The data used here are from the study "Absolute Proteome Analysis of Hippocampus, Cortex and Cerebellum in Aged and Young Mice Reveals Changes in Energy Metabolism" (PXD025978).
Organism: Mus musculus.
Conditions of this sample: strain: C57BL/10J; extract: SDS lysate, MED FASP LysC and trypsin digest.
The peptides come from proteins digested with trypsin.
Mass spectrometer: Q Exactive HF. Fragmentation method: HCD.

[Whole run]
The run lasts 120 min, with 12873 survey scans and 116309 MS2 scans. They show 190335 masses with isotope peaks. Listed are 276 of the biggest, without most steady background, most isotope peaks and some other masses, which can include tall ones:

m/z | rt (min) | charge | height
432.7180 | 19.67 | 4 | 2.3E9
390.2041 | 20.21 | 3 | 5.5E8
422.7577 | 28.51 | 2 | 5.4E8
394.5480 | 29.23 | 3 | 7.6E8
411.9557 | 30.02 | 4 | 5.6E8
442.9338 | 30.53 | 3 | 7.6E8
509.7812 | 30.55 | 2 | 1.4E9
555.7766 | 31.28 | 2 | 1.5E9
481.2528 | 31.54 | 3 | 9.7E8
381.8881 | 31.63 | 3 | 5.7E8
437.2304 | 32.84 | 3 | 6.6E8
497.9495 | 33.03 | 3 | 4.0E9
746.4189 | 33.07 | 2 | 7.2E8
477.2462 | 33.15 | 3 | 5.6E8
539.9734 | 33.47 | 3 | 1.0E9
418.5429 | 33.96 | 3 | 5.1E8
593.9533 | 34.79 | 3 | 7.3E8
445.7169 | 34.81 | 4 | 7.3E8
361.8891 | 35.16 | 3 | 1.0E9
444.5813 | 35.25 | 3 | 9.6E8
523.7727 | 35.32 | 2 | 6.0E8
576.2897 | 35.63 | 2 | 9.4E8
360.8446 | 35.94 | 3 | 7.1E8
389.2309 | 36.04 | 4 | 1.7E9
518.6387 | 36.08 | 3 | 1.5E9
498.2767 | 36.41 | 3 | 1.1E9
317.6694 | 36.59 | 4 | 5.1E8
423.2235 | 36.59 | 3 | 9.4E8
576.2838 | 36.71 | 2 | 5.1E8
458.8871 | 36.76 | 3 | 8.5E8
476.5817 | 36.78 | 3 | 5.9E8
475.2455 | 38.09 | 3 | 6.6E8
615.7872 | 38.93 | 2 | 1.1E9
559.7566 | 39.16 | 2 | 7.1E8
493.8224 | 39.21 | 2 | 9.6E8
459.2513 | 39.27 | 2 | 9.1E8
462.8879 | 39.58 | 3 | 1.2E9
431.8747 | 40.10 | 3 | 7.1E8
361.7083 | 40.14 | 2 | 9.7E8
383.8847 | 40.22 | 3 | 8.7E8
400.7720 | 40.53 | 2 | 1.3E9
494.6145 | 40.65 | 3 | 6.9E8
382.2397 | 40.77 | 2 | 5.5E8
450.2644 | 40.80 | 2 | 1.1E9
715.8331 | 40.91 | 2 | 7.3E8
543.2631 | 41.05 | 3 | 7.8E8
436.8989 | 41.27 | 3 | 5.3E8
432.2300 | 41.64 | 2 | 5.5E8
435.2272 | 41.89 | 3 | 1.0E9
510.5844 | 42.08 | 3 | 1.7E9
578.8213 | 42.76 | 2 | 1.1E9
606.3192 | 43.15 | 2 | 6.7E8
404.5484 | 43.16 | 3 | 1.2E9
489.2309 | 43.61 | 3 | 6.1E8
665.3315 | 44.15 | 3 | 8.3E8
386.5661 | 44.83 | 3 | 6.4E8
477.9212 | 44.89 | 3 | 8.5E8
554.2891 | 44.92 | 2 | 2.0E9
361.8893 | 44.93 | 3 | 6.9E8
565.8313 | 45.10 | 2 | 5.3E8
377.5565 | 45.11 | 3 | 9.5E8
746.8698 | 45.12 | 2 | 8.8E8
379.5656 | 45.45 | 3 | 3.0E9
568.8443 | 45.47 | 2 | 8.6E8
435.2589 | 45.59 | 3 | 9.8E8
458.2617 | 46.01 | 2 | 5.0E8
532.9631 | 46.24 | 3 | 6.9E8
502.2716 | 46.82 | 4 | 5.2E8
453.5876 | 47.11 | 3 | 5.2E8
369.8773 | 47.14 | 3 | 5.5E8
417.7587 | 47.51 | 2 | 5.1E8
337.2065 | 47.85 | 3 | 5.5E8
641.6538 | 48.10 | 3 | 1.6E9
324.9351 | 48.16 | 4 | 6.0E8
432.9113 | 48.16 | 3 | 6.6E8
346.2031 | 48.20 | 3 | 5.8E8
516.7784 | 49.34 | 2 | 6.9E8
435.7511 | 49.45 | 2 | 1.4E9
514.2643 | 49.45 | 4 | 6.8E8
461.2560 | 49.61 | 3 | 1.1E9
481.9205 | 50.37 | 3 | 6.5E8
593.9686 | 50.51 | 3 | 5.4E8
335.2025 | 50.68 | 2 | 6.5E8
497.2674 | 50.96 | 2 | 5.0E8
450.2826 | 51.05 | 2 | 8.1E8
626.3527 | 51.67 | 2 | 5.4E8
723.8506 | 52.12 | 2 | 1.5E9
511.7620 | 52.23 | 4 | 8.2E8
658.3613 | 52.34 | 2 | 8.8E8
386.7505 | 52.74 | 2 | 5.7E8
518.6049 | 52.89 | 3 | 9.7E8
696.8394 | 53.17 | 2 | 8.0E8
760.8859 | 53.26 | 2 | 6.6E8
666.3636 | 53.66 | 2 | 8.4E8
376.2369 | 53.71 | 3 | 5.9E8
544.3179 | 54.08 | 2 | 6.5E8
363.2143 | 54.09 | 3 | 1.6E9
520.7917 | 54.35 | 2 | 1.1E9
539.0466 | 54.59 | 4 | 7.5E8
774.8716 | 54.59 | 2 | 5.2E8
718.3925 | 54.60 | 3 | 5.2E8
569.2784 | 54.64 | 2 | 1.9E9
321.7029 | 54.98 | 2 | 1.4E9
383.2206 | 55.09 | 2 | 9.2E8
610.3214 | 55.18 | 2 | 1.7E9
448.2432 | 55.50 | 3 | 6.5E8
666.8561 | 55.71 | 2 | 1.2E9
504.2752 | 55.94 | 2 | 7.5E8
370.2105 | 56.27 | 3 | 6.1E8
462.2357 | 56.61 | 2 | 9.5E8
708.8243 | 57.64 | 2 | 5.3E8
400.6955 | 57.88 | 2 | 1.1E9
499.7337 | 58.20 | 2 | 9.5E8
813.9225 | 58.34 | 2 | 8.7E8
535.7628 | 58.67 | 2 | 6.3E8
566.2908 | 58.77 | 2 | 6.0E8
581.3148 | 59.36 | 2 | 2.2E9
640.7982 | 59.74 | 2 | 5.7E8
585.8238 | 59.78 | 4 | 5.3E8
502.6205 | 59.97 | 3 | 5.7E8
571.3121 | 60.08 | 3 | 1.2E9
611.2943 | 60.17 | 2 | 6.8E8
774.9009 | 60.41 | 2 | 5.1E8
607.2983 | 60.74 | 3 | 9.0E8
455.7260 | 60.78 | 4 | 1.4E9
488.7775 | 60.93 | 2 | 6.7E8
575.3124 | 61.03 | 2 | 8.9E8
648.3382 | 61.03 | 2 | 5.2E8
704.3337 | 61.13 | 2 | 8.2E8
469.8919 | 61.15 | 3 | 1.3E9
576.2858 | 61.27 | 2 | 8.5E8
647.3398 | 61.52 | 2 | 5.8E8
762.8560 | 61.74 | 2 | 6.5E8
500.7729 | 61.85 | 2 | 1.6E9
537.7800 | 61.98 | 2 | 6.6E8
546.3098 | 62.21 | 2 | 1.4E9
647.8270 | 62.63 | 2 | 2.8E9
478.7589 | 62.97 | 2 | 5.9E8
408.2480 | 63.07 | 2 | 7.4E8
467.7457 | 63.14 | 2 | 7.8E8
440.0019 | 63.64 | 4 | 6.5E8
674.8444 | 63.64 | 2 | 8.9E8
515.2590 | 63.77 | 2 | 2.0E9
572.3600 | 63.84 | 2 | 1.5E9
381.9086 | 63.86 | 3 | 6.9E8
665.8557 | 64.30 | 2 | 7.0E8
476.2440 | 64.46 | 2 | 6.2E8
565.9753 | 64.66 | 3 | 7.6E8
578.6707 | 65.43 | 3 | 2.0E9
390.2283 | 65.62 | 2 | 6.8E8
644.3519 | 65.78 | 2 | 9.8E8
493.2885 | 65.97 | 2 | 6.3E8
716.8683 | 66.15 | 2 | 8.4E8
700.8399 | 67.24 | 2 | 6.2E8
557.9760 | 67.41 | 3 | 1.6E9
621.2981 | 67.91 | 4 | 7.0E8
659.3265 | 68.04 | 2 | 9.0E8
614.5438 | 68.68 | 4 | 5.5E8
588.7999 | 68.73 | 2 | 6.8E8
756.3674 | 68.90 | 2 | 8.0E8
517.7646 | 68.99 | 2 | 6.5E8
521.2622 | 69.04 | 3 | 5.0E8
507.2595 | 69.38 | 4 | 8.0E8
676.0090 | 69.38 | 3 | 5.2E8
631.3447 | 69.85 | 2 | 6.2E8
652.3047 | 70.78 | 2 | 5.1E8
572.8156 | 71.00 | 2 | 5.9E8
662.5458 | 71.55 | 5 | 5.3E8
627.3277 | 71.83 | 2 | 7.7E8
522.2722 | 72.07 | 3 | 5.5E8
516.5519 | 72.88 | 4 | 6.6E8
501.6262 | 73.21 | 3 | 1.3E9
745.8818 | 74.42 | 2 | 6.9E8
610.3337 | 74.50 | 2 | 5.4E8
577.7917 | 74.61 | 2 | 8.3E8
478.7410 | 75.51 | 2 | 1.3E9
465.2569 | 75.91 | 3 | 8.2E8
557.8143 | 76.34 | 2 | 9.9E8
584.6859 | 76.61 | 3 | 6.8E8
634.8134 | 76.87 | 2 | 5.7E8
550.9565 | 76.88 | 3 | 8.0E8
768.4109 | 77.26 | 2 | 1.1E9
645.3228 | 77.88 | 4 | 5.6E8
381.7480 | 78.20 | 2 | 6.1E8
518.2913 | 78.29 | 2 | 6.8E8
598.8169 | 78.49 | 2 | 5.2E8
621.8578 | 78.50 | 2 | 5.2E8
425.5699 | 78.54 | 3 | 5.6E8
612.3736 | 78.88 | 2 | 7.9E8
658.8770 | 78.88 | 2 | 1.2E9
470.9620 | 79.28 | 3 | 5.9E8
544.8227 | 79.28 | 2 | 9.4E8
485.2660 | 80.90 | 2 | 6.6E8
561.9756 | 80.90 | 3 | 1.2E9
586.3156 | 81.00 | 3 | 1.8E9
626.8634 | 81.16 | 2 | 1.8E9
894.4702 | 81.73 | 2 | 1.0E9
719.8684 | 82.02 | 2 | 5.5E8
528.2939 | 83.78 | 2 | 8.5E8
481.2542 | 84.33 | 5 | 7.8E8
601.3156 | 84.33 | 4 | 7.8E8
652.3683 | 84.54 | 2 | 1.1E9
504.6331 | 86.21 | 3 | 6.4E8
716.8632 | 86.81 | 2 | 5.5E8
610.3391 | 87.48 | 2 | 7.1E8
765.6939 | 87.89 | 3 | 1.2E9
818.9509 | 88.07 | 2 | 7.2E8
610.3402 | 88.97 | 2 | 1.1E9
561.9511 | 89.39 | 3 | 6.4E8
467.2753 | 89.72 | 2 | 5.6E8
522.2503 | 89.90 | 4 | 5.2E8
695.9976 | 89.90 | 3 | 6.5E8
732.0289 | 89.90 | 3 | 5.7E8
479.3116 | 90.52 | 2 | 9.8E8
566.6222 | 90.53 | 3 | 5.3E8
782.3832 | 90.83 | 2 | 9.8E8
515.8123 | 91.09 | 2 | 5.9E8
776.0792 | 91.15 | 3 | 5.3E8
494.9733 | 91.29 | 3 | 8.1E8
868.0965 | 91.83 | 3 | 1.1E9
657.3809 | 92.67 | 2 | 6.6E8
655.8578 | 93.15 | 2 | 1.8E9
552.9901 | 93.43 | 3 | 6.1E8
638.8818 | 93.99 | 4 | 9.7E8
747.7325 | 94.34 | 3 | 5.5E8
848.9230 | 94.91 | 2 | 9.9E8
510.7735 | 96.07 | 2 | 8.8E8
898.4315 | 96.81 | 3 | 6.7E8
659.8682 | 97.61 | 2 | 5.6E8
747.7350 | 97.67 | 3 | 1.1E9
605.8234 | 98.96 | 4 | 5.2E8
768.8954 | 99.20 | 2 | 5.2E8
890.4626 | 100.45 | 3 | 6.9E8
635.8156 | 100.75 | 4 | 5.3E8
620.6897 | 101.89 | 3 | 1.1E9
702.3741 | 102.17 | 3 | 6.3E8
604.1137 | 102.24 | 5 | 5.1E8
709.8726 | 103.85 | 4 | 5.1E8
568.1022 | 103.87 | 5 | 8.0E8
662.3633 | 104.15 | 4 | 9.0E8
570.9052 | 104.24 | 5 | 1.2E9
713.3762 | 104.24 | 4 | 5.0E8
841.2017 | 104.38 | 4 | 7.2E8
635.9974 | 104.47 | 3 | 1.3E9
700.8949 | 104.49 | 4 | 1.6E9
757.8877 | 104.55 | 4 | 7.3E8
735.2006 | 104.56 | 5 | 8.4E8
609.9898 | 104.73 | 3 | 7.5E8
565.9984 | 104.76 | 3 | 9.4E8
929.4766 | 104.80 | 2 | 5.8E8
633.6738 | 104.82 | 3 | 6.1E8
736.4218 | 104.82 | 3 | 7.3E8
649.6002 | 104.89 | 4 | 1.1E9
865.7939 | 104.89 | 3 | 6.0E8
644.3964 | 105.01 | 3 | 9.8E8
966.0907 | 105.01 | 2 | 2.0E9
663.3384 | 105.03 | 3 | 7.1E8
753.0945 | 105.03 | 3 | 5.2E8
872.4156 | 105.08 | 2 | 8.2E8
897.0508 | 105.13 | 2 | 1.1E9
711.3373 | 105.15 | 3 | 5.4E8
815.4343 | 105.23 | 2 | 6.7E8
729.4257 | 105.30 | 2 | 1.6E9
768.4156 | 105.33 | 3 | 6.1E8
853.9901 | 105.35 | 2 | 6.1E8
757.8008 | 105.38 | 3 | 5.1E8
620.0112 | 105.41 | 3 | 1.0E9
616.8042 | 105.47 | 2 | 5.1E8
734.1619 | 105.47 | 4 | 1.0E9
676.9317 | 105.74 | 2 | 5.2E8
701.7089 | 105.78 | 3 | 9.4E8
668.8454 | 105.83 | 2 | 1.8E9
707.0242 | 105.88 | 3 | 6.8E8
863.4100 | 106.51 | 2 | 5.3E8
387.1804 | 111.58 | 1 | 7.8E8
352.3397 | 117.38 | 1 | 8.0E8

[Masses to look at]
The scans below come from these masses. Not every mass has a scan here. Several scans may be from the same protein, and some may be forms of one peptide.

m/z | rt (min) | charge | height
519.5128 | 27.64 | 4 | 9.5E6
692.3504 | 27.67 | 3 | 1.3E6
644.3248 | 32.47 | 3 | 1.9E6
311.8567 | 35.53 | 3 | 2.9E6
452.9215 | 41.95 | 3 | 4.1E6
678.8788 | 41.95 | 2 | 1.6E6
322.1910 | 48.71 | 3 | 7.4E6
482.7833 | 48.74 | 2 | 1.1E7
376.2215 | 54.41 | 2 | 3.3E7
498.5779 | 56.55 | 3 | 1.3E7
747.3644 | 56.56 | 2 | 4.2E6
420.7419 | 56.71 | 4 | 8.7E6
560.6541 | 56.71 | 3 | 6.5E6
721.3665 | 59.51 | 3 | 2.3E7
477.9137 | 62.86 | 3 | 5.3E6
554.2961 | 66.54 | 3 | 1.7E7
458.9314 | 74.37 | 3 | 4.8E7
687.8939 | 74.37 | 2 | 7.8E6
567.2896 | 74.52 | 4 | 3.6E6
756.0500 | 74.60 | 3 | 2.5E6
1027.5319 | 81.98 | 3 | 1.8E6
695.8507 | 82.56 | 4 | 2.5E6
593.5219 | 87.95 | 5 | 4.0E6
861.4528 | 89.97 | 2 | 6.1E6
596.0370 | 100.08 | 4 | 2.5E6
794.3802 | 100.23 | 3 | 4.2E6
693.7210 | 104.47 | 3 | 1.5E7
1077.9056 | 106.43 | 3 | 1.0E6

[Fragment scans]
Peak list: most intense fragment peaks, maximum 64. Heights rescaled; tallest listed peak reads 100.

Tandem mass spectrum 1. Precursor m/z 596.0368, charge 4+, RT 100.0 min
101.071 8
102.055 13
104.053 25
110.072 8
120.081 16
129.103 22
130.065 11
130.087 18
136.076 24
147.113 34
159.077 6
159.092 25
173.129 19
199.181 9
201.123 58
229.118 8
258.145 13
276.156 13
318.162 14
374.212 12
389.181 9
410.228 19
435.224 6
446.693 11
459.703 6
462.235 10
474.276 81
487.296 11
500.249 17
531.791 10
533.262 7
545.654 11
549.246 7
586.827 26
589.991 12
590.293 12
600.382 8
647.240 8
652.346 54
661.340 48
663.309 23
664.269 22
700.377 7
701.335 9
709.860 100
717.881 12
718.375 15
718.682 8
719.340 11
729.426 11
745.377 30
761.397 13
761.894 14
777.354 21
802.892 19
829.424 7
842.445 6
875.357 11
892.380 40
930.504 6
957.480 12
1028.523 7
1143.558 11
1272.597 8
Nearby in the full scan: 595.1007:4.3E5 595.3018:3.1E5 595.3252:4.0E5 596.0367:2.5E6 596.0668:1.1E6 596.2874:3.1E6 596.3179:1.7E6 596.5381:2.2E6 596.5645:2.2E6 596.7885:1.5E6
Possible peptides:
- DIRDYNDADMARLLEQWEK, high, 99%
Assigned peaks: [(147.113, "y1"), (276.156, "y2"), (462.235, "y3"), (590.293, "y4"), (719.340, "y5"), (586.827, "y9^2"), (652.346, "y10^2"), (709.860, "y11^2"), (745.377, "y12^2"), (802.892, "y13^2"), (229.118, "b2"), (500.249, "b4"), (663.309, "b5"), (777.354, "b6"), (389.181, "b6^2"), (892.380, "b7"), (446.693, "b7^2"), (129.103, "y1-H2O"), (130.087, "y1-NH3"), (258.145, "y2-H2O"), (875.357, "b7-NH3"), (201.123, "a2"), (549.246, "internal RDYN"), (101.071, "Imm-Q"), (102.055, "Imm-E"), (104.053, "Imm-M"), (136.076, "Imm-Y"), (159.092, "Imm-W")]
Probable co-eluting peptide: LLM[+15.9949]LIEMSLQMDPEYRVRK [z=4] - b3 374.212, b4 487.296, b5 600.382, b6 729.426

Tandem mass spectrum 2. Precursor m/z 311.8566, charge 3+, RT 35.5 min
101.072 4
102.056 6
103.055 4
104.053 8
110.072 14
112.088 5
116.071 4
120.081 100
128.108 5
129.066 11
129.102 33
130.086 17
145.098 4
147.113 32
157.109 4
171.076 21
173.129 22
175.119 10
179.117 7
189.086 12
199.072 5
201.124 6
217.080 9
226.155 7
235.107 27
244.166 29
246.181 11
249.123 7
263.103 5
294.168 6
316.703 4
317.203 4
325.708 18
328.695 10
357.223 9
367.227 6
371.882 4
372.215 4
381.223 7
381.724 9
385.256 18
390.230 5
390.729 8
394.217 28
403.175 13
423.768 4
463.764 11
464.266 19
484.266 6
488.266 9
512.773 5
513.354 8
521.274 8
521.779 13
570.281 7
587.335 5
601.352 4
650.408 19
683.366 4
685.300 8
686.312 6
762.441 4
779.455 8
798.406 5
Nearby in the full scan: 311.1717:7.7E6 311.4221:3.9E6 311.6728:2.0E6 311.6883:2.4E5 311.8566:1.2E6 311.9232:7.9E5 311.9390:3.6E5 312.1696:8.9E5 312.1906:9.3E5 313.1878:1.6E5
Possible peptides:
- SLRMTVVK, high, 99%
Assigned peaks: [(147.113, "y1"), (246.181, "y2"), (173.129, "y3^2"), (367.227, "y6^2"), (423.768, "y7^2"), (201.124, "b2"), (357.223, "b3"), (179.117, "b3^2"), (488.266, "b4"), (129.102, "y1-H2O"), (130.086, "y1-NH3"), (104.053, "Imm-M"), (112.088, "Imm-R-NH3")]

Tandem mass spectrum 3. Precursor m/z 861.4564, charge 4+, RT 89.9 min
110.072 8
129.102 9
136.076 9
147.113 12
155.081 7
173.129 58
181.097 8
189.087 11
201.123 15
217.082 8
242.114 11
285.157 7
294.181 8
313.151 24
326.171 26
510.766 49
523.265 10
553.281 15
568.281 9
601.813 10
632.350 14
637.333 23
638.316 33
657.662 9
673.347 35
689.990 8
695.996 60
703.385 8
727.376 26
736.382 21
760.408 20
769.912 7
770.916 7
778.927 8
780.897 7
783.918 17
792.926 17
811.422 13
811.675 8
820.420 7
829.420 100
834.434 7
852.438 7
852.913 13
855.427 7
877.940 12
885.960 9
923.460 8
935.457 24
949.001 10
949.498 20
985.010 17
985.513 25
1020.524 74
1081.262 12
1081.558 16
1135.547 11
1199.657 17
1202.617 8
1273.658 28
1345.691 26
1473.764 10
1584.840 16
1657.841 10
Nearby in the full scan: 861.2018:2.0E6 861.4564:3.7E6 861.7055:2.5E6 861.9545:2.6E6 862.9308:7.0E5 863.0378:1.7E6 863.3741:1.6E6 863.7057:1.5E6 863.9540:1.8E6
Possible peptides:
- SLPGSALELRYSQAPTLPSGAPLDPYGAGSGRAGK picked at isotope +1, fairly high, 90%
Assigned peaks: [(147.113, "y1"), (632.350, "y7"), (703.385, "y8"), (760.408, "y9"), (923.460, "y10"), (1020.524, "y11"), (510.766, "y11^2"), (1135.547, "y12"), (568.281, "y12^2"), (1345.691, "y14"), (673.347, "y14^2"), (780.897, "y17^2"), (1657.841, "y18"), (829.420, "y18^2"), (553.281, "y18^3"), (885.960, "y19^2"), (201.123, "b2"), (1473.764, "b14"), (129.102, "y1-H2O"), (820.420, "y18-H2O^2"), (1202.617, "b24-H2O^2"), (173.129, "a2"), (155.081, "internal PG"), (242.114, "internal PGS"), (313.151, "internal PGSA"), (326.171, "internal PLD"), (136.076, "Imm-Y")]

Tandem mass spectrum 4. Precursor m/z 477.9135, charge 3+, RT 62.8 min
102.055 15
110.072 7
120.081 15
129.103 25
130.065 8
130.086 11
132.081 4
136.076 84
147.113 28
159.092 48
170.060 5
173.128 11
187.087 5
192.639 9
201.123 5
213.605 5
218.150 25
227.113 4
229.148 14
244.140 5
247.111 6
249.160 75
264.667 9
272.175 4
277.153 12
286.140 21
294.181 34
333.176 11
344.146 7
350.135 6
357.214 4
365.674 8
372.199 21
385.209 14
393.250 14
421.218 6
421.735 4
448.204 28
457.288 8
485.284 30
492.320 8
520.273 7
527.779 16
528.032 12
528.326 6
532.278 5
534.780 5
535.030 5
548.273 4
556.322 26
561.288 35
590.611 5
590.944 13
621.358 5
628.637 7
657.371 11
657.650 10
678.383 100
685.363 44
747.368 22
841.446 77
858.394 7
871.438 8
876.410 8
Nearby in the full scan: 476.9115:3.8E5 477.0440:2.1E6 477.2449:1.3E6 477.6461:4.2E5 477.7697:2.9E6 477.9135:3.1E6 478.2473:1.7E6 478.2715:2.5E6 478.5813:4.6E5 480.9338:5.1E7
Possible peptides:
- SRQLAEWLDDAK, high, 99%
Assigned peaks: [(147.113, "y1"), (218.150, "y2"), (333.176, "y3"), (448.204, "y4"), (561.288, "y5"), (747.368, "y6"), (876.410, "y7"), (244.140, "b2"), (372.199, "b3"), (485.284, "b4"), (556.322, "b5"), (685.363, "b6"), (871.438, "b7"), (129.103, "y1-H2O"), (130.086, "y1-NH3"), (201.123, "y2-NH3"), (365.674, "y6-NH3^2"), (858.394, "y7-H2O"), (227.113, "b2-NH3"), (457.288, "a4"), (528.326, "a5"), (657.371, "a6"), (344.146, "internal LDD"), (102.055, "Imm-E"), (159.092, "Imm-W")]

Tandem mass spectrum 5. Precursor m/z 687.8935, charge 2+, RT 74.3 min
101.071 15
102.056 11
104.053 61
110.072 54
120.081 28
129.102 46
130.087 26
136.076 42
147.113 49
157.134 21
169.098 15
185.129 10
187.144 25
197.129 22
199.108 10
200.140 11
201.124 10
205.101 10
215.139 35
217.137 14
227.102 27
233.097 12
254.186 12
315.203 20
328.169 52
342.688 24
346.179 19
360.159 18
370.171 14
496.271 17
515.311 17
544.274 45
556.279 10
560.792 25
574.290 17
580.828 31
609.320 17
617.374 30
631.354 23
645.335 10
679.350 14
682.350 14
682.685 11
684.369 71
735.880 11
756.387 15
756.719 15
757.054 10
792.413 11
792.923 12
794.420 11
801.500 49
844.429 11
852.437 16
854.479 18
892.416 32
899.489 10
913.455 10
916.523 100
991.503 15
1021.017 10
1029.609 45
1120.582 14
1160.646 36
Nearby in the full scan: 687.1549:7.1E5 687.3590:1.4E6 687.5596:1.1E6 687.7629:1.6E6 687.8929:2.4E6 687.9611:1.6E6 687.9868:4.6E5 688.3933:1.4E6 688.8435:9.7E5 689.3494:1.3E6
Possible peptides:
- LTMLDIASNRIK, high, 99%
Assigned peaks: [(147.113, "y1"), (617.374, "y5"), (801.500, "y7"), (916.523, "y8"), (1029.609, "y9"), (515.311, "y9^2"), (1160.646, "y10"), (580.828, "y10^2"), (631.354, "y11^2"), (215.139, "b2"), (346.179, "b3"), (574.290, "b5"), (129.102, "y1-H2O"), (130.087, "y1-NH3"), (899.489, "y8-NH3"), (197.129, "b2-H2O"), (328.169, "b3-H2O"), (556.279, "b5-H2O"), (187.144, "a2"), (157.134, "internal IA-CO"), (185.129, "internal IA"), (205.101, "internal TM-CO"), (233.097, "internal TM"), (360.159, "internal MLD"), (104.053, "Imm-M")]

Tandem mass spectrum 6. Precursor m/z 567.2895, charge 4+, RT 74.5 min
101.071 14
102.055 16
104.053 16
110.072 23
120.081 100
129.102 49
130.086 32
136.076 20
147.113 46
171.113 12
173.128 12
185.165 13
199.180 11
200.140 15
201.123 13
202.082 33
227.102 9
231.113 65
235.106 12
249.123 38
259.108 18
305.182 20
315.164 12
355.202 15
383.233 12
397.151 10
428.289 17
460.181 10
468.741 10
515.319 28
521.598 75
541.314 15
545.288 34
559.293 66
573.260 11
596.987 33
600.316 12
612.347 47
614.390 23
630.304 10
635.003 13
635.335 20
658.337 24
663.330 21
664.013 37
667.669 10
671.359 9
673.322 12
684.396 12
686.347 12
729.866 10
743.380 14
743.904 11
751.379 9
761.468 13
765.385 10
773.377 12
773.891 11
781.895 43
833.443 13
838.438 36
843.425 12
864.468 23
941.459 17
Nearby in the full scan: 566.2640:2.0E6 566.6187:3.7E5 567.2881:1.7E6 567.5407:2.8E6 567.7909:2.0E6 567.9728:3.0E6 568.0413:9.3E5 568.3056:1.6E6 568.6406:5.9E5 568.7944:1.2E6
Possible peptides:
- EFSNLISLGTDRRLDEDSAK, fairly high, 90%
Assigned peaks: [(147.113, "y1"), (305.182, "y3"), (545.288, "y9^2"), (781.895, "y14^2"), (521.598, "y14^3"), (838.438, "y15^2"), (559.293, "y15^3"), (596.987, "y16^3"), (635.003, "y17^3"), (664.013, "y18^3"), (129.102, "y1-H2O"), (130.086, "y1-NH3"), (200.140, "y2-H2O"), (201.123, "y2-NH3"), (673.322, "y12-NH3^2"), (729.866, "y13-NH3^2"), (259.108, "b2-H2O"), (460.181, "b4-H2O"), (686.347, "b6-H2O"), (773.377, "b7-H2O"), (658.337, "b12-H2O^2"), (102.055, "a1"), (249.123, "a2"), (171.113, "internal LG"), (202.082, "internal SN"), (235.106, "internal FS"), (315.164, "internal SNL"), (120.081, "Imm-F"), (635.335, "y17^3 M+1")]

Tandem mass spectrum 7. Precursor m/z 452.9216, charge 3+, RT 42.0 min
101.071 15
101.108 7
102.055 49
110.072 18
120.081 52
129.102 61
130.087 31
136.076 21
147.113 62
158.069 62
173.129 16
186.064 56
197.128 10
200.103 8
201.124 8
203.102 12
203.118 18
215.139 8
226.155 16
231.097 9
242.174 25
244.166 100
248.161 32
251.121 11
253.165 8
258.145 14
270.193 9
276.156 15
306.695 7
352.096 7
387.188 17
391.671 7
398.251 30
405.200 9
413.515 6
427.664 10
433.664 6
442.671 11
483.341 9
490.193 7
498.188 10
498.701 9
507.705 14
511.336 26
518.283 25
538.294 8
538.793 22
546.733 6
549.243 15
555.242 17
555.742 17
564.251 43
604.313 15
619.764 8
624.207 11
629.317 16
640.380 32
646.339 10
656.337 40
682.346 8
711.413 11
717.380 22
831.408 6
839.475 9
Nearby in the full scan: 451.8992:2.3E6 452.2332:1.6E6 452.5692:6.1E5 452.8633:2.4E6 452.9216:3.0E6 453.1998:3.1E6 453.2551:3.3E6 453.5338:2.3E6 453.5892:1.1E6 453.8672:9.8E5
Possible peptides:
- LRQLEAQLEEK, high, 99%
Assigned peaks: [(147.113, "y1"), (276.156, "y2"), (405.200, "y3"), (203.102, "y3^2"), (518.283, "y4"), (646.339, "y5"), (717.380, "y6"), (270.193, "b2"), (398.251, "b3"), (511.336, "b4"), (640.380, "b5"), (711.413, "b6"), (839.475, "b7"), (129.102, "y1-H2O"), (130.087, "y1-NH3"), (258.145, "y2-H2O"), (387.188, "y3-H2O"), (629.317, "y5-NH3"), (253.165, "b2-NH3"), (483.341, "a4"), (101.071, "Imm-Q"), (101.108, "Imm-K"), (102.055, "Imm-E")]

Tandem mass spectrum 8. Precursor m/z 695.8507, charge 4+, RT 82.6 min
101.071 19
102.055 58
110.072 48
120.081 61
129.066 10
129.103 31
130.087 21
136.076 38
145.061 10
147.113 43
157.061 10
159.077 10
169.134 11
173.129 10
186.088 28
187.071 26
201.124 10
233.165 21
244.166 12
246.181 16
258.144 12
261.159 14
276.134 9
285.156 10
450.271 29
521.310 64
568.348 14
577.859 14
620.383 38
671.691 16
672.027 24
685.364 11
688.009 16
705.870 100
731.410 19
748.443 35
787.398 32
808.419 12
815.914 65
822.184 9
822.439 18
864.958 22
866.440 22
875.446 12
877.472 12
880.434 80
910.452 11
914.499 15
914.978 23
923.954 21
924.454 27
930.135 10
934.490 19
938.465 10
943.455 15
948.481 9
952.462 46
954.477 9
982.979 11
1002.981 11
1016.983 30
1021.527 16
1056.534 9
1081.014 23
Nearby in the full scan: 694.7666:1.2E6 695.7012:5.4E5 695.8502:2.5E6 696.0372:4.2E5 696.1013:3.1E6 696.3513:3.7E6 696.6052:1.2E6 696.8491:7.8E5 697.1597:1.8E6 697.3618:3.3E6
Possible peptides:
- MEVQRRPWLVDYGESGEQVAGFVK, high, 99%
Assigned peaks: [(147.113, "y1"), (246.181, "y2"), (450.271, "y4"), (521.310, "y5"), (261.159, "y5^2"), (620.383, "y6"), (748.443, "y7"), (877.472, "y8"), (934.490, "y9"), (1021.527, "y10"), (705.870, "b11^2"), (787.398, "b12^2"), (815.914, "b13^2"), (880.434, "b14^2"), (923.954, "b15^2"), (952.462, "b16^2"), (1016.983, "b17^2"), (1081.014, "b18^2"), (129.103, "y1-H2O"), (130.087, "y1-NH3"), (731.410, "y7-NH3"), (943.455, "b16-H2O^2"), (129.066, "internal AG"), (145.061, "internal SG"), (159.077, "internal GE-CO"), (187.071, "internal GE"), (276.134, "internal AGF"), (101.071, "Imm-Q"), (102.055, "Imm-E"), (120.081, "Imm-F"), (136.076, "Imm-Y"), (924.454, "b15^2 M+1")]

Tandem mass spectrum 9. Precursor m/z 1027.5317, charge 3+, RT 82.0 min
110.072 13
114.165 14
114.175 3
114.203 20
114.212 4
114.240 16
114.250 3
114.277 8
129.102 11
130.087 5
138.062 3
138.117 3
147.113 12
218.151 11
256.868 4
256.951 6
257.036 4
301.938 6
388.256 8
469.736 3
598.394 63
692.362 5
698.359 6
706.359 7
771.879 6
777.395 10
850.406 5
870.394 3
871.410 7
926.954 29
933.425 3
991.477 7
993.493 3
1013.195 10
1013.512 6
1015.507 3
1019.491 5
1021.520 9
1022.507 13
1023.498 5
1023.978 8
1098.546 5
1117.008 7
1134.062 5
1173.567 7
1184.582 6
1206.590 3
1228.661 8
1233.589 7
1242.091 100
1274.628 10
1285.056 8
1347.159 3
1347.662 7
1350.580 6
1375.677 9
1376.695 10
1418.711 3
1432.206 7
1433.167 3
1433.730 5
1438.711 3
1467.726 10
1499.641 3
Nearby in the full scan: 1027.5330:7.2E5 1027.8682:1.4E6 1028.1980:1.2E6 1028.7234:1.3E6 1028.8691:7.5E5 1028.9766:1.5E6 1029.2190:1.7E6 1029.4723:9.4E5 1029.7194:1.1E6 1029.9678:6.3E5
Possible peptides:
- GRMGPPGRESVSLAGTPSDETLATDPLGLAK, fairly high, 90%
Assigned peaks: [(147.113, "y1"), (218.151, "y2"), (388.256, "y4"), (598.394, "y6"), (1228.661, "y12"), (469.736, "b9^2"), (698.359, "b14^2"), (777.395, "b16^2"), (926.954, "b19^2"), (991.477, "b20^2"), (1098.546, "b22^2"), (1134.062, "b23^2"), (1184.582, "b24^2"), (1242.091, "b25^2"), (1347.159, "b27^2"), (1375.677, "b28^2"), (1432.206, "b29^2"), (1467.726, "b30^2"), (129.102, "y1-H2O"), (130.087, "y1-NH3"), (1233.589, "b25-NH3^2"), (1021.520, "precursor-H2O^3"), (1347.662, "b27^2 M+1")]

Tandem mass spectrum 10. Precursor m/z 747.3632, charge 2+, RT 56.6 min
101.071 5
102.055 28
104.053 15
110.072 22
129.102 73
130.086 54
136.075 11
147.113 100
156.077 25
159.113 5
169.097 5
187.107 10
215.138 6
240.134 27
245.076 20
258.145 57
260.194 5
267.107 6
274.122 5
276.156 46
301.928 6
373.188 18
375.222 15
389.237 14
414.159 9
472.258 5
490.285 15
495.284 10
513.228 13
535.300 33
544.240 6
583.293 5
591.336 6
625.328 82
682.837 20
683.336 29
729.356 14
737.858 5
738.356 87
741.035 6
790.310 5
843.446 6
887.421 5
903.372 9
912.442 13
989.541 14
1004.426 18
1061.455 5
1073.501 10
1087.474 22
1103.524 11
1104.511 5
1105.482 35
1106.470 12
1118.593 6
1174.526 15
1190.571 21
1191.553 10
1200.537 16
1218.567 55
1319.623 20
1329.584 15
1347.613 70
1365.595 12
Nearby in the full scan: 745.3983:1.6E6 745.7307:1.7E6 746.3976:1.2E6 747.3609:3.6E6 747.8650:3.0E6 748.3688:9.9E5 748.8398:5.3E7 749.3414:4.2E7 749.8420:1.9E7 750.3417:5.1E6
Possible peptides:
- EDMEERITTLEK, high, 98%
Assigned peaks: [(147.113, "y1"), (276.156, "y2"), (389.237, "y3"), (490.285, "y4"), (591.336, "y5"), (495.284, "y8^2"), (1118.593, "y9"), (625.328, "y10^2"), (682.837, "y11^2"), (245.076, "b2"), (790.310, "b6"), (903.372, "b7"), (1004.426, "b8"), (1105.482, "b9"), (1218.567, "b10"), (1347.613, "b11"), (129.102, "y1-H2O"), (130.086, "y1-NH3"), (258.145, "y2-H2O"), (1087.474, "b9-H2O"), (544.240, "b9-H2O^2"), (1200.537, "b10-H2O"), (1329.584, "b11-H2O"), (102.055, "a1"), (1190.571, "a10"), (738.356, "precursor-H2O^2"), (215.138, "internal IT"), (104.053, "Imm-M"), (683.336, "y11^2 M+1")]

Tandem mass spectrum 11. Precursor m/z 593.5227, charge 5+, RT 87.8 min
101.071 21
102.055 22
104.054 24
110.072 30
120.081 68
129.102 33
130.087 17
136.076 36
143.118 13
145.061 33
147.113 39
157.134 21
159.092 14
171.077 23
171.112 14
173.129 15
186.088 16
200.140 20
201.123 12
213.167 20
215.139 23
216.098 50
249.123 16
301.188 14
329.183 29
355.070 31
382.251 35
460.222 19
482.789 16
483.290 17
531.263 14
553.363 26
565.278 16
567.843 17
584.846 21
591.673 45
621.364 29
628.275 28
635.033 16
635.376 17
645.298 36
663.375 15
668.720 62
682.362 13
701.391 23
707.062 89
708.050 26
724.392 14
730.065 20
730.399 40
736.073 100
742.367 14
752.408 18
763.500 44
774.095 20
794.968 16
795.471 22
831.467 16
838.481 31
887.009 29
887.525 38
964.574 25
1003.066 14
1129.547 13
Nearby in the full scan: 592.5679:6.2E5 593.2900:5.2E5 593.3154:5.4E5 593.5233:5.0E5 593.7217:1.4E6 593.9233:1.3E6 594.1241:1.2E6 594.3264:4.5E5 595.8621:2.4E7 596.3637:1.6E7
Possible peptides:
- SGAIMANLSDTEIQREIGISNPLHRLK, high, 99%
Assigned peaks: [(147.113, "y1"), (553.363, "y4"), (763.500, "y6"), (382.251, "y6^2"), (964.574, "y8"), (482.789, "y8^2"), (567.843, "y10^2"), (887.525, "y15^2"), (635.033, "y16^3"), (668.720, "y17^3"), (707.062, "y18^3"), (736.073, "y19^3"), (145.061, "b2"), (216.098, "b3"), (329.183, "b4"), (460.222, "b5"), (531.263, "b6"), (645.298, "b7"), (129.102, "y1-H2O"), (130.087, "y1-NH3"), (200.140, "y3-NH3^2"), (628.275, "b7-NH3"), (301.188, "a4"), (143.118, "internal IG-CO"), (171.112, "internal IG"), (173.129, "internal LS-CO"), (186.088, "internal AN"), (201.123, "internal LS"), (101.071, "Imm-Q"), (102.055, "Imm-E"), (104.054, "Imm-M"), (110.072, "Imm-H"), (483.290, "y8^2 M+1")]

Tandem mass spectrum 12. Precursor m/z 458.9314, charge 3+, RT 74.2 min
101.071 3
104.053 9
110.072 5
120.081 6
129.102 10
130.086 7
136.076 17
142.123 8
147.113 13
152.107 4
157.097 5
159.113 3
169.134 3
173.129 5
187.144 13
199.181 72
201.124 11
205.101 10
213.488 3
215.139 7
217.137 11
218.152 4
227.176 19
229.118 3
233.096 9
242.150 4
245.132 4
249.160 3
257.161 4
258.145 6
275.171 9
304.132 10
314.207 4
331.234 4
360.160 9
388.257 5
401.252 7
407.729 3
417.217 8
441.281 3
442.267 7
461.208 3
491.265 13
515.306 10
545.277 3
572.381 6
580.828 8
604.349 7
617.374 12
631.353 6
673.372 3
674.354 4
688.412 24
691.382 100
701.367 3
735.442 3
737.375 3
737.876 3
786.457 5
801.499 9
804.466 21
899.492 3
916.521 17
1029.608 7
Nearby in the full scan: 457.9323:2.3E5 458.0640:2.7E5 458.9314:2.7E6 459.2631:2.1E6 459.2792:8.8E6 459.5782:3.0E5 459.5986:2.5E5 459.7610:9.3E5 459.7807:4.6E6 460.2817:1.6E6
The same neutral mass as scan 5, at another charge and at about the same time. Shared peaks include that scan's y1, y5, y7, y8, y9, y9^2, y10^2 and y11^2.
Possible peptides:
- LTMLDIASNRIK, high, 99%
Assigned peaks: [(147.113, "y1"), (617.374, "y5"), (688.412, "y6"), (801.499, "y7"), (401.252, "y7^2"), (916.521, "y8"), (1029.608, "y9"), (515.306, "y9^2"), (580.828, "y10^2"), (631.353, "y11^2"), (215.139, "b2"), (129.102, "y1-H2O"), (130.086, "y1-NH3"), (257.161, "y4-NH3^2"), (899.492, "y8-NH3"), (187.144, "a2"), (360.160, "internal MLD"), (461.208, "internal TMLD"), (104.053, "Imm-M")]

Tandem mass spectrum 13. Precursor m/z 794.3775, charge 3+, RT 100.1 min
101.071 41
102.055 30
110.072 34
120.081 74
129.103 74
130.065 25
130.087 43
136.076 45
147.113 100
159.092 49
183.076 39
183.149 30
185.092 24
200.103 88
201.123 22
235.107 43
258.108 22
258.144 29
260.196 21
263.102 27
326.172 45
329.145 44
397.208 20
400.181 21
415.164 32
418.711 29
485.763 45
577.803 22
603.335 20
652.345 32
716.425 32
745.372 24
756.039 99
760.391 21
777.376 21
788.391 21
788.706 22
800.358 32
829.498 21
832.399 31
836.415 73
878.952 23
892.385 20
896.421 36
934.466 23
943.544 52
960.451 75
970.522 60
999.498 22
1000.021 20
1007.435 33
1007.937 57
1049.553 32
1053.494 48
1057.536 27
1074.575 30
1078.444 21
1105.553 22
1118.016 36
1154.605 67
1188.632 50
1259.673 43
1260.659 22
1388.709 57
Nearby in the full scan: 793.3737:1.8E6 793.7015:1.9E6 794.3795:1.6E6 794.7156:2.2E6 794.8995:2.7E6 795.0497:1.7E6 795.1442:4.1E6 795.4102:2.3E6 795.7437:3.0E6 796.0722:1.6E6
Same neutral mass as scan 1, in a different charge state and at about the same time. Recurring here: scan 1's b7, y1, y10^2 and y12^2.
Possible peptides:
- DIRDYNDADMARLLEQWEK, fairly high, 90%
Assigned peaks: [(147.113, "y1"), (652.345, "y10^2"), (745.372, "y12^2"), (756.039, "y18^3"), (892.385, "b7"), (1078.444, "b9"), (896.421, "b15^2"), (960.451, "b16^2"), (1053.494, "b17^2"), (1118.016, "b18^2"), (129.103, "y1-H2O"), (130.087, "y1-NH3"), (258.144, "y2-H2O"), (201.123, "a2"), (788.706, "precursor-NH3^3"), (101.071, "Imm-Q"), (102.055, "Imm-E"), (136.076, "Imm-Y"), (159.092, "Imm-W")]

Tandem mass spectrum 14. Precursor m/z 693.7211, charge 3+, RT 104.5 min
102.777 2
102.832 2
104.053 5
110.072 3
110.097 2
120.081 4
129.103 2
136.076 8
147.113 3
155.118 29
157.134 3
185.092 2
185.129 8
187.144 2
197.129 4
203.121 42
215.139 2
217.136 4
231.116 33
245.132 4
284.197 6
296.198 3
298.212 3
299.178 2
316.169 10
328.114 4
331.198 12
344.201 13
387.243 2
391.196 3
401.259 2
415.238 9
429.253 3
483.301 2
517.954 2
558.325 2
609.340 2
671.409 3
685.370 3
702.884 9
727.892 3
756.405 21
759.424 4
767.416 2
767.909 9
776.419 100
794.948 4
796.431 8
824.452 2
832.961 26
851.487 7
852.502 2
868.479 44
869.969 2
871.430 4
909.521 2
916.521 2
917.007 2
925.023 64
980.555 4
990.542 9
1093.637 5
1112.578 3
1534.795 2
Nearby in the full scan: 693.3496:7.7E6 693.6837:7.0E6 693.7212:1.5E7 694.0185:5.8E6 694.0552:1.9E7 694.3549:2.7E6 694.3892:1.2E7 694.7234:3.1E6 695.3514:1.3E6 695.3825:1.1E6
Possible peptides:
- VMLALPSVRQIDATYVRF, high, 99%
Assigned peaks: [(685.370, "y5"), (756.405, "y6"), (871.430, "y7"), (1112.578, "y9"), (727.892, "y12^2"), (776.419, "y13^2"), (832.961, "y14^2"), (868.479, "y15^2"), (925.023, "y16^2"), (990.542, "y17^2"), (231.116, "b2"), (344.201, "b3"), (415.238, "b4"), (1534.795, "y13-NH3"), (767.416, "y13-H2O^2"), (767.909, "y13-NH3^2"), (824.452, "y14-NH3^2"), (203.121, "a2"), (387.243, "a4"), (157.134, "internal LA-CO"), (185.092, "internal PS"), (185.129, "internal LA"), (217.136, "internal ML-CO"), (245.132, "internal ML"), (298.212, "internal LAL"), (316.169, "internal MLA"), (429.253, "internal MLAL"), (104.053, "Imm-M"), (120.081, "Imm-F"), (136.076, "Imm-Y")]

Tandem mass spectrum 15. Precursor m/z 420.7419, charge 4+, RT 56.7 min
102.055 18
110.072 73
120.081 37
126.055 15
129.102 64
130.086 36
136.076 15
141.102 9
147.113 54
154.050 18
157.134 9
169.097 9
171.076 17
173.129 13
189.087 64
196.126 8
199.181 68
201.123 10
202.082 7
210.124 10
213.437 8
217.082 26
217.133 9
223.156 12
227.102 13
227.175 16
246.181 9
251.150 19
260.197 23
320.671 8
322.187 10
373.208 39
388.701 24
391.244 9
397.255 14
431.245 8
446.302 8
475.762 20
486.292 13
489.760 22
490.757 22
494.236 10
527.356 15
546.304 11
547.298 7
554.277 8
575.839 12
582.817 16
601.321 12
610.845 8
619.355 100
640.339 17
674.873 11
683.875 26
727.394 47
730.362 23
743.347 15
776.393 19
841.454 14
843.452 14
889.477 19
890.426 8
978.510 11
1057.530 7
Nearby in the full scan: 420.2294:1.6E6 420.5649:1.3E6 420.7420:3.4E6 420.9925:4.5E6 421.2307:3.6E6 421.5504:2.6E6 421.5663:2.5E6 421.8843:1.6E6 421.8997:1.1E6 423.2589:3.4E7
Possible peptides:
- LLSESNERLQLHLK, high, 99%
Assigned peaks: [(147.113, "y1"), (260.197, "y2"), (397.255, "y3"), (575.839, "y9^2"), (619.355, "y10^2"), (683.875, "y11^2"), (727.394, "y12^2"), (227.175, "b2"), (129.102, "y1-H2O"), (130.086, "y1-NH3"), (610.845, "y10-NH3^2"), (674.873, "y11-H2O^2"), (199.181, "a2"), (102.055, "Imm-E"), (110.072, "Imm-H")]

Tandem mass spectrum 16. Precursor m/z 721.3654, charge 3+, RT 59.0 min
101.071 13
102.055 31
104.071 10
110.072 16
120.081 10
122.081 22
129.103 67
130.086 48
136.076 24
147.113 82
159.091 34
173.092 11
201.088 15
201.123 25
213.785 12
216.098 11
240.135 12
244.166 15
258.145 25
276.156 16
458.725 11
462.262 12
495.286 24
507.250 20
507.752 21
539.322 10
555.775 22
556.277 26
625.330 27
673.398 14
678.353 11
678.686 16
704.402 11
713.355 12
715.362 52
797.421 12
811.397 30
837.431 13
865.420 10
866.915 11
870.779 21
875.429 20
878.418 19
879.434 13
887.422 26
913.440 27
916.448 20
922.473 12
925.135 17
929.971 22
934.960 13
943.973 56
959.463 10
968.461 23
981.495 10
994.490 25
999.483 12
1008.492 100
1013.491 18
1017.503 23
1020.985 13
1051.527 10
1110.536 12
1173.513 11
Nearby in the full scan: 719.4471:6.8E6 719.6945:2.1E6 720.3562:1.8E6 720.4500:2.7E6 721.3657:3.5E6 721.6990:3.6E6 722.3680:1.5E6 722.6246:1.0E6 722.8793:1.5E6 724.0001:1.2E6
Relative to scan 10, this peptide measures about 668.36 Da heavier. Shared peaks include that scan's y1, y2, y8^2 and y10^2. Shifted by that mass: that scan's b2 to 913.440 (b8 here).
Possible peptides:
- EALAQREDMEERITTLEK, fairly high, 90%
Assigned peaks: [(147.113, "y1"), (276.156, "y2"), (495.286, "y8^2"), (625.330, "y10^2"), (981.495, "y16^2"), (678.353, "y17^3"), (201.088, "b2"), (913.440, "b8"), (1173.513, "b10"), (887.422, "b15^2"), (943.973, "b16^2"), (1008.492, "b17^2"), (129.103, "y1-H2O"), (130.086, "y1-NH3"), (258.145, "y2-H2O"), (916.448, "y15-NH3^2"), (878.418, "b15-H2O^2"), (934.960, "b16-H2O^2"), (999.483, "b17-H2O^2"), (102.055, "a1"), (173.092, "a2"), (715.362, "precursor-H2O^3"), (101.071, "Imm-Q"), (678.686, "y17^3 M+1")]

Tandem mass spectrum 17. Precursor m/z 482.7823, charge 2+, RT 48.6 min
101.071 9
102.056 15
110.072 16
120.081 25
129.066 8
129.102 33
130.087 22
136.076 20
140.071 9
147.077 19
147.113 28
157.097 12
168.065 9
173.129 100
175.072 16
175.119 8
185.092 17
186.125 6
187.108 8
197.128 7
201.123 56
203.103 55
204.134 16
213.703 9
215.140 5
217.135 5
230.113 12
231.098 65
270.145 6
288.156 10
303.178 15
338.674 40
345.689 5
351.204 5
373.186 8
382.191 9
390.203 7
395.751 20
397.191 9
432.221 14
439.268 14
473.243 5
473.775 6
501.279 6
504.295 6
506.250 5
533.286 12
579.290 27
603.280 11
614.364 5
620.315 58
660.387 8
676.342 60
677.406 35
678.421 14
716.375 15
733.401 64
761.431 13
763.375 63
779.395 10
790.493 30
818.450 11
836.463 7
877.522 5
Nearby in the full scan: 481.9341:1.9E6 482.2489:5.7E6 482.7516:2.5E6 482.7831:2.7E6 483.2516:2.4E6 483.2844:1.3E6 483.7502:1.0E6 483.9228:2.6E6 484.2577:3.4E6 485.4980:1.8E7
Possible peptides:
- SSIGRLFGK, high, 99%
Assigned peaks: [(147.113, "y1"), (204.134, "y2"), (351.204, "y3"), (677.406, "y6"), (790.493, "y7"), (395.751, "y7^2"), (877.522, "y8"), (439.268, "y8^2"), (175.072, "b2"), (288.156, "b3"), (501.279, "b5"), (614.364, "b6"), (761.431, "b7"), (818.450, "b8"), (129.102, "y1-H2O"), (130.087, "y1-NH3"), (186.125, "y2-H2O"), (187.108, "y2-NH3"), (660.387, "y6-NH3"), (270.145, "b3-H2O"), (147.077, "a2"), (473.775, "precursor-H2O^2"), (120.081, "Imm-F")]

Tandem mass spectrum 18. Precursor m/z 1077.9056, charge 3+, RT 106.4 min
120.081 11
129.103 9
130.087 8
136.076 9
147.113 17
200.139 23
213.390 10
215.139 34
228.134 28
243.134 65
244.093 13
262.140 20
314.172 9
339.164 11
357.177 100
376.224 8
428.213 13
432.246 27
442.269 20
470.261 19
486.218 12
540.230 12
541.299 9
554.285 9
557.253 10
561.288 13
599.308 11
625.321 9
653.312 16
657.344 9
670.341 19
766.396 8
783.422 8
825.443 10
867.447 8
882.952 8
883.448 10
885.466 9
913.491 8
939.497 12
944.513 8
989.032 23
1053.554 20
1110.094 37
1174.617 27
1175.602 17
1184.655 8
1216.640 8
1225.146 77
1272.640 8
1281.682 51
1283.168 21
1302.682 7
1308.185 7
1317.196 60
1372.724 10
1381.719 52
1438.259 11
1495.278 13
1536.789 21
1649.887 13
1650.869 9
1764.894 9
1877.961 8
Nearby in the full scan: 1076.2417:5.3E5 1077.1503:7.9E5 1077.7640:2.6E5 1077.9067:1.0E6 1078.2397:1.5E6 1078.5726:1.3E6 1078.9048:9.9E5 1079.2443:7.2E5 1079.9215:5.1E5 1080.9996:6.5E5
Possible peptides:
- IENLEALTELEVLDISFNMLRNIEGIDK, high, 99%
Assigned peaks: [(147.113, "y1"), (262.140, "y2"), (432.246, "y4"), (561.288, "y5"), (944.513, "y8"), (1302.682, "y11"), (1536.789, "y13"), (1649.887, "y14"), (825.443, "y14^2"), (1764.894, "y15"), (882.952, "y15^2"), (1877.961, "y16"), (939.497, "y16^2"), (989.032, "y17^2"), (1053.554, "y18^2"), (1110.094, "y19^2"), (1174.617, "y20^2"), (1225.146, "y21^2"), (1281.682, "y22^2"), (1317.196, "y23^2"), (1381.719, "y24^2"), (1438.259, "y25^2"), (1495.278, "y26^2"), (243.134, "b2"), (357.177, "b3"), (470.261, "b4"), (599.308, "b5"), (670.341, "b6"), (783.422, "b7"), (129.103, "y1-H2O"), (130.087, "y1-NH3"), (657.344, "y6-NH3"), (1216.640, "y21-NH3^2"), (1308.185, "y23-H2O^2"), (1372.724, "y24-H2O^2"), (339.164, "b3-H2O"), (653.312, "b6-NH3"), (766.396, "b7-NH3"), (867.447, "b8-NH3"), (215.139, "a2"), (442.269, "a4"), (200.139, "internal NL-CO"), (228.134, "internal NL"), (244.093, "internal EN"), (314.172, "internal LEA"), (428.213, "internal NLEA"), (486.218, "internal ENLE"), (120.081, "Imm-F"), (883.448, "y15^2 M+1")]

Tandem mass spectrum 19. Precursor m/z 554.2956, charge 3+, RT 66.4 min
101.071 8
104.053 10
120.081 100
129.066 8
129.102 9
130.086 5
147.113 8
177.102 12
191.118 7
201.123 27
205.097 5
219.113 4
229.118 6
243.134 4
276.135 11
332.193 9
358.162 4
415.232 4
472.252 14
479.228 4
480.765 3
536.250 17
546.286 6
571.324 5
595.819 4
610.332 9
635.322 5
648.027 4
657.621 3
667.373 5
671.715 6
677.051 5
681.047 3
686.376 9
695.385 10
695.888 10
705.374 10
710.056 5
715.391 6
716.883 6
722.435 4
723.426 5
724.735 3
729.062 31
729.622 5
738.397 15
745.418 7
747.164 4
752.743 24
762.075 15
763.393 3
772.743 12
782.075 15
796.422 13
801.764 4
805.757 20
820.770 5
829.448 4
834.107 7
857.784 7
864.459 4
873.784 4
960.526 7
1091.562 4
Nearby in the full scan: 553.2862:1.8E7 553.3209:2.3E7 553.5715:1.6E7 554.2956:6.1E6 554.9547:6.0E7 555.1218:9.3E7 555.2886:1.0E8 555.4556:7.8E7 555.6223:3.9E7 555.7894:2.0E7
Possible peptides:
- DIELVMSQANVSRAK, high, 99%
Assigned peaks: [(147.113, "y1"), (960.526, "y9"), (480.765, "y9^2"), (1091.562, "y10"), (546.286, "y10^2"), (595.819, "y11^2"), (716.883, "y13^2"), (229.118, "b2"), (358.162, "b3"), (129.102, "y1-H2O"), (130.086, "y1-NH3"), (472.252, "y9-NH3^2"), (201.123, "a2"), (101.071, "Imm-Q"), (104.053, "Imm-M")]

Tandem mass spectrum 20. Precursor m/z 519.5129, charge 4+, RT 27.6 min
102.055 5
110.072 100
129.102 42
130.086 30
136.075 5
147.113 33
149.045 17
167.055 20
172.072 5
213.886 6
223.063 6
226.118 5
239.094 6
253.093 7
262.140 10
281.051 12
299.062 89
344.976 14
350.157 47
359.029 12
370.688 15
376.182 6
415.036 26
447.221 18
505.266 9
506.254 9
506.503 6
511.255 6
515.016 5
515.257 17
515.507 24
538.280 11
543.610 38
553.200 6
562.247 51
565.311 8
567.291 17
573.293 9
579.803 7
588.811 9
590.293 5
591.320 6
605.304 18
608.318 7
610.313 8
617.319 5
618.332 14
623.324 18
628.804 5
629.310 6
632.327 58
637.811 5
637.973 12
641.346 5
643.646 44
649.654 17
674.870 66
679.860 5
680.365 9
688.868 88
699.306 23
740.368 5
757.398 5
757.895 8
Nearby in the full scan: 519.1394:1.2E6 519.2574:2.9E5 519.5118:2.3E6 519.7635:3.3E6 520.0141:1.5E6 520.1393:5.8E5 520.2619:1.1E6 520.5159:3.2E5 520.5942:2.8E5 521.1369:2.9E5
Possible peptides:
- RYLSAQREATSLHDANDK, high, 99%
Assigned peaks: [(147.113, "y1"), (262.140, "y2"), (376.182, "y3"), (447.221, "y4"), (562.247, "y5"), (699.306, "y6"), (350.157, "y6^2"), (591.320, "b5"), (588.811, "b10^2"), (632.327, "b11^2"), (688.868, "b12^2"), (757.398, "b13^2"), (505.266, "b13^3"), (543.610, "b14^3"), (567.291, "b15^3"), (605.304, "b16^3"), (643.646, "b17^3"), (129.102, "y1-H2O"), (130.086, "y1-NH3"), (579.803, "b10-H2O^2"), (623.324, "b11-H2O^2"), (679.860, "b12-H2O^2"), (515.257, "precursor-NH3^4"), (253.093, "internal HD"), (102.055, "Imm-E"), (110.072, "Imm-H"), (136.075, "Imm-Y"), (515.507, "precursor-NH3^4 M+1"), (757.895, "b13^2 M+1")]

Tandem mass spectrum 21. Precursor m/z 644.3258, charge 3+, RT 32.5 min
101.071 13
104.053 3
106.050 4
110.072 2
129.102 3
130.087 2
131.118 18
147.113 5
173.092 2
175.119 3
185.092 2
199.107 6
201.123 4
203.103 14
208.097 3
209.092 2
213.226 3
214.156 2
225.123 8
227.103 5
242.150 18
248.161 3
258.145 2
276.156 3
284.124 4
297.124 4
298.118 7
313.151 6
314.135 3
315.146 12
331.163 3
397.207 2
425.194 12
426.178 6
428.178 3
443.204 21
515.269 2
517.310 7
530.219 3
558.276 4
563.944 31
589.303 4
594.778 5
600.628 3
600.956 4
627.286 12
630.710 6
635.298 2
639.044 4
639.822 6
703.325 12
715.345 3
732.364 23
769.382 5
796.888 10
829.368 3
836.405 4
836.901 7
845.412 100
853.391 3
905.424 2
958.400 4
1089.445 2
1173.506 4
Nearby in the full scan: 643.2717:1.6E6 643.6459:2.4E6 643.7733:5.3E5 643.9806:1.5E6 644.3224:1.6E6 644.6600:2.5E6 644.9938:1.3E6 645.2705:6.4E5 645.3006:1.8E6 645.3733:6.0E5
Possible peptides:
- LQPEGQTSGSSRADGVSVR, fairly high, 90%
Assigned peaks: [(175.119, "y1"), (517.310, "y5"), (589.303, "y12^2"), (639.822, "y13^2"), (732.364, "y15^2"), (796.888, "y16^2"), (845.412, "y17^2"), (563.944, "y17^3"), (242.150, "b2"), (836.405, "y17-H2O^2"), (836.901, "y17-NH3^2"), (225.123, "b2-NH3"), (214.156, "a2"), (284.124, "internal PEG"), (101.071, "Imm-Q")]

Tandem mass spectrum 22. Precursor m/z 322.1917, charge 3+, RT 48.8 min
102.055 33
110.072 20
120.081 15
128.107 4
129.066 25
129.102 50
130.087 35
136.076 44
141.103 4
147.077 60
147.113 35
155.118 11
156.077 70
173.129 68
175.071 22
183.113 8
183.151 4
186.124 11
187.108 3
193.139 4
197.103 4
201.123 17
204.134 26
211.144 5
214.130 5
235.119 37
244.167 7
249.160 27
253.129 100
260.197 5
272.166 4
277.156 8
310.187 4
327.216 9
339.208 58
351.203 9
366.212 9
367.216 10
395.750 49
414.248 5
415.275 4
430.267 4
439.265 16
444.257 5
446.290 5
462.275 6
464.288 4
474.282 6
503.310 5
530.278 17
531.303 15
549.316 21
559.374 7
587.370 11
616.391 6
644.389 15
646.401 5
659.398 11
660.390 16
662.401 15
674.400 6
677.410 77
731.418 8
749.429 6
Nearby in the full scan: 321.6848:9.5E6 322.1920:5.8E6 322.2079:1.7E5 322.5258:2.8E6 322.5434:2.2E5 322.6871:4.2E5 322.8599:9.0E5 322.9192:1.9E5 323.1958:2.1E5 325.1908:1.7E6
The same neutral mass as scan 17, in a different charge state and at about the same time. Shared peaks include scan 17's b2, y1, y2, y3, y6, y7^2 and y8^2.
Possible peptides:
- SSIGRLFGK, high, 99%
Assigned peaks: [(147.113, "y1"), (204.134, "y2"), (351.203, "y3"), (464.288, "y4"), (677.410, "y6"), (339.208, "y6^2"), (395.750, "y7^2"), (439.265, "y8^2"), (175.071, "b2"), (129.102, "y1-H2O"), (130.087, "y1-NH3"), (186.124, "y2-H2O"), (187.108, "y2-NH3"), (660.390, "y6-NH3"), (147.077, "a2"), (327.216, "internal IGR"), (414.248, "internal SIGR"), (474.282, "internal GRLF"), (120.081, "Imm-F")]

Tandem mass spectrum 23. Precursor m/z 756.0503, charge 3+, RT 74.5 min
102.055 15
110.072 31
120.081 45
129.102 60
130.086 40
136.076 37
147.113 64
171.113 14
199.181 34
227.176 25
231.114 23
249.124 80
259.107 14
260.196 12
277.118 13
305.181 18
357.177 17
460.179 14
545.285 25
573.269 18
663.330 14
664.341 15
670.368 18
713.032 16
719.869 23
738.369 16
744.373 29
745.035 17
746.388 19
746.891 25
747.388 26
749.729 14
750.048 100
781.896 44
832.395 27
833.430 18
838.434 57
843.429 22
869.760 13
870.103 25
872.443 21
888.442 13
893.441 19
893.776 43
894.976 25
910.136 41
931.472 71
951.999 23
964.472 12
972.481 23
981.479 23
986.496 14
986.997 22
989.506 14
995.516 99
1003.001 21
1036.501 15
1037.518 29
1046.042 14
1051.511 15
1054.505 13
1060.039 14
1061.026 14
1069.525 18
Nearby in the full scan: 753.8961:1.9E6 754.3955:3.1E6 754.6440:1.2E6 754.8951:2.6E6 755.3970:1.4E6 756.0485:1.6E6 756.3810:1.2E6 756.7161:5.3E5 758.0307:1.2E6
The same neutral mass as scan 6, in a different charge state and at about the same time. Recurring here: that scan's y1, y3, y9^2, y14^2 and y15^2.
Possible peptides:
- EFSNLISLGTDRRLDEDSAK, fairly high, 90%
Assigned peaks: [(147.113, "y1"), (305.181, "y3"), (545.285, "y9^2"), (738.369, "y13^2"), (781.896, "y14^2"), (838.434, "y15^2"), (894.976, "y16^2"), (951.999, "y17^2"), (995.516, "y18^2"), (713.032, "y19^3"), (277.118, "b2"), (981.479, "b17^2"), (129.102, "y1-H2O"), (130.086, "y1-NH3"), (986.496, "y18-H2O^2"), (986.997, "y18-NH3^2"), (1060.039, "y19-H2O^2"), (259.107, "b2-H2O"), (460.179, "b4-H2O"), (573.269, "b5-H2O"), (972.481, "b17-H2O^2"), (1051.511, "b19-H2O^2"), (102.055, "a1"), (249.124, "a2"), (750.048, "precursor-H2O^3"), (171.113, "internal LG"), (199.181, "internal LI-CO"), (227.176, "internal LI"), (120.081, "Imm-F")]

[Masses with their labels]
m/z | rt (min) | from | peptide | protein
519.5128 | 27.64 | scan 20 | RYLSAQREATSLHDANDK | Ppfia3
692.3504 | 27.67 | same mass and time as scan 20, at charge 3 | RYLSAQREATSLHDANDK | Ppfia3
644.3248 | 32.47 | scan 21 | LQPEGQTSGSSRADGVSVR | Ppfia3
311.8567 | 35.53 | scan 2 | SLRMTVVK | Ppfia3 (or a close relative)
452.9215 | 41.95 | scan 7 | LRQLEAQLEEK | Ppfia3
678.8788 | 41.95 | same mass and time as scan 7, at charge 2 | LRQLEAQLEEK | Ppfia3
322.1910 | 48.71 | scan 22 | SSIGRLFGK | Ppfia3 (or a close relative)
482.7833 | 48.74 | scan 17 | SSIGRLFGK | Ppfia3 (or a close relative)
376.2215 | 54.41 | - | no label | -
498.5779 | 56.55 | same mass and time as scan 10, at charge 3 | EDMEERITTLEK | Ppfia3 (or a close relative)
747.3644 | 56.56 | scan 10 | EDMEERITTLEK | Ppfia3 (or a close relative)
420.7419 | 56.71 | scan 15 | LLSESNERLQLHLK | Ppfia3
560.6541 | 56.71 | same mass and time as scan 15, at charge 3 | LLSESNERLQLHLK | Ppfia3
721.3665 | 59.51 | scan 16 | EALAQREDMEERITTLEK | Ppfia3
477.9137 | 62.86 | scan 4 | SRQLAEWLDDAK | Ppfia3
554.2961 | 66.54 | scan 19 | DIELVMSQANVSRAK | Naca
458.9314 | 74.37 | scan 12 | LTMLDIASNRIK | Ppp1r7
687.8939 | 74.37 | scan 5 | LTMLDIASNRIK | Ppp1r7
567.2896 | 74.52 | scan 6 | EFSNLISLGTDRRLDEDSAK | Ppfia3
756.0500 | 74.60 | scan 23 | EFSNLISLGTDRRLDEDSAK | Ppfia3
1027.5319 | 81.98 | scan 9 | GRMGPPGRESVSLAGTPSDETLATDPLGLAK | Ppfia3
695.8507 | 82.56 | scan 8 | MEVQRRPWLVDYGESGEQVAGFVK | Ctsa
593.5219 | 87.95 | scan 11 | SGAIMANLSDTEIQREIGISNPLHRLK | Ppfia3
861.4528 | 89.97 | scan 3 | SLPGSALELRYSQAPTLPSGAPLDPYGAGSGRAGK picked at isotope +1 | Ppfia3
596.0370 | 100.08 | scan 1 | DIRDYNDADMARLLEQWEK | Mesd
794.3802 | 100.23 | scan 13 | DIRDYNDADMARLLEQWEK | Mesd
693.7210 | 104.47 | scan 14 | VMLALPSVRQIDATYVRF | Ppp1r7
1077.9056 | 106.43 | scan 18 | IENLEALTELEVLDISFNMLRNIEGIDK | Ppp1r7

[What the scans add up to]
- Scans 2, 3, 4, 6, 7, 9, 10, 11, 15, 16, 17, 20, 21, 22 and 23: 13 peptides of Liprin-alpha-3 (Ppfia3, P60469). These scans cover residues 130-137, 293-328, 347-358, 399-409, 437-450, 508-542, 765-773, 777-807, 867-893, 1103-1122 and 1172-1190 of its 1194 residues. 3 of the peptides could also come from a close relative.
- Scans 5, 12, 14 and 18: 3 peptides of Protein phosphatase 1 regulatory subunit 7 (Ppp1r7, Q3UM45). These scans cover residues 136-163, 277-288 and 344-361 of its 361 residues.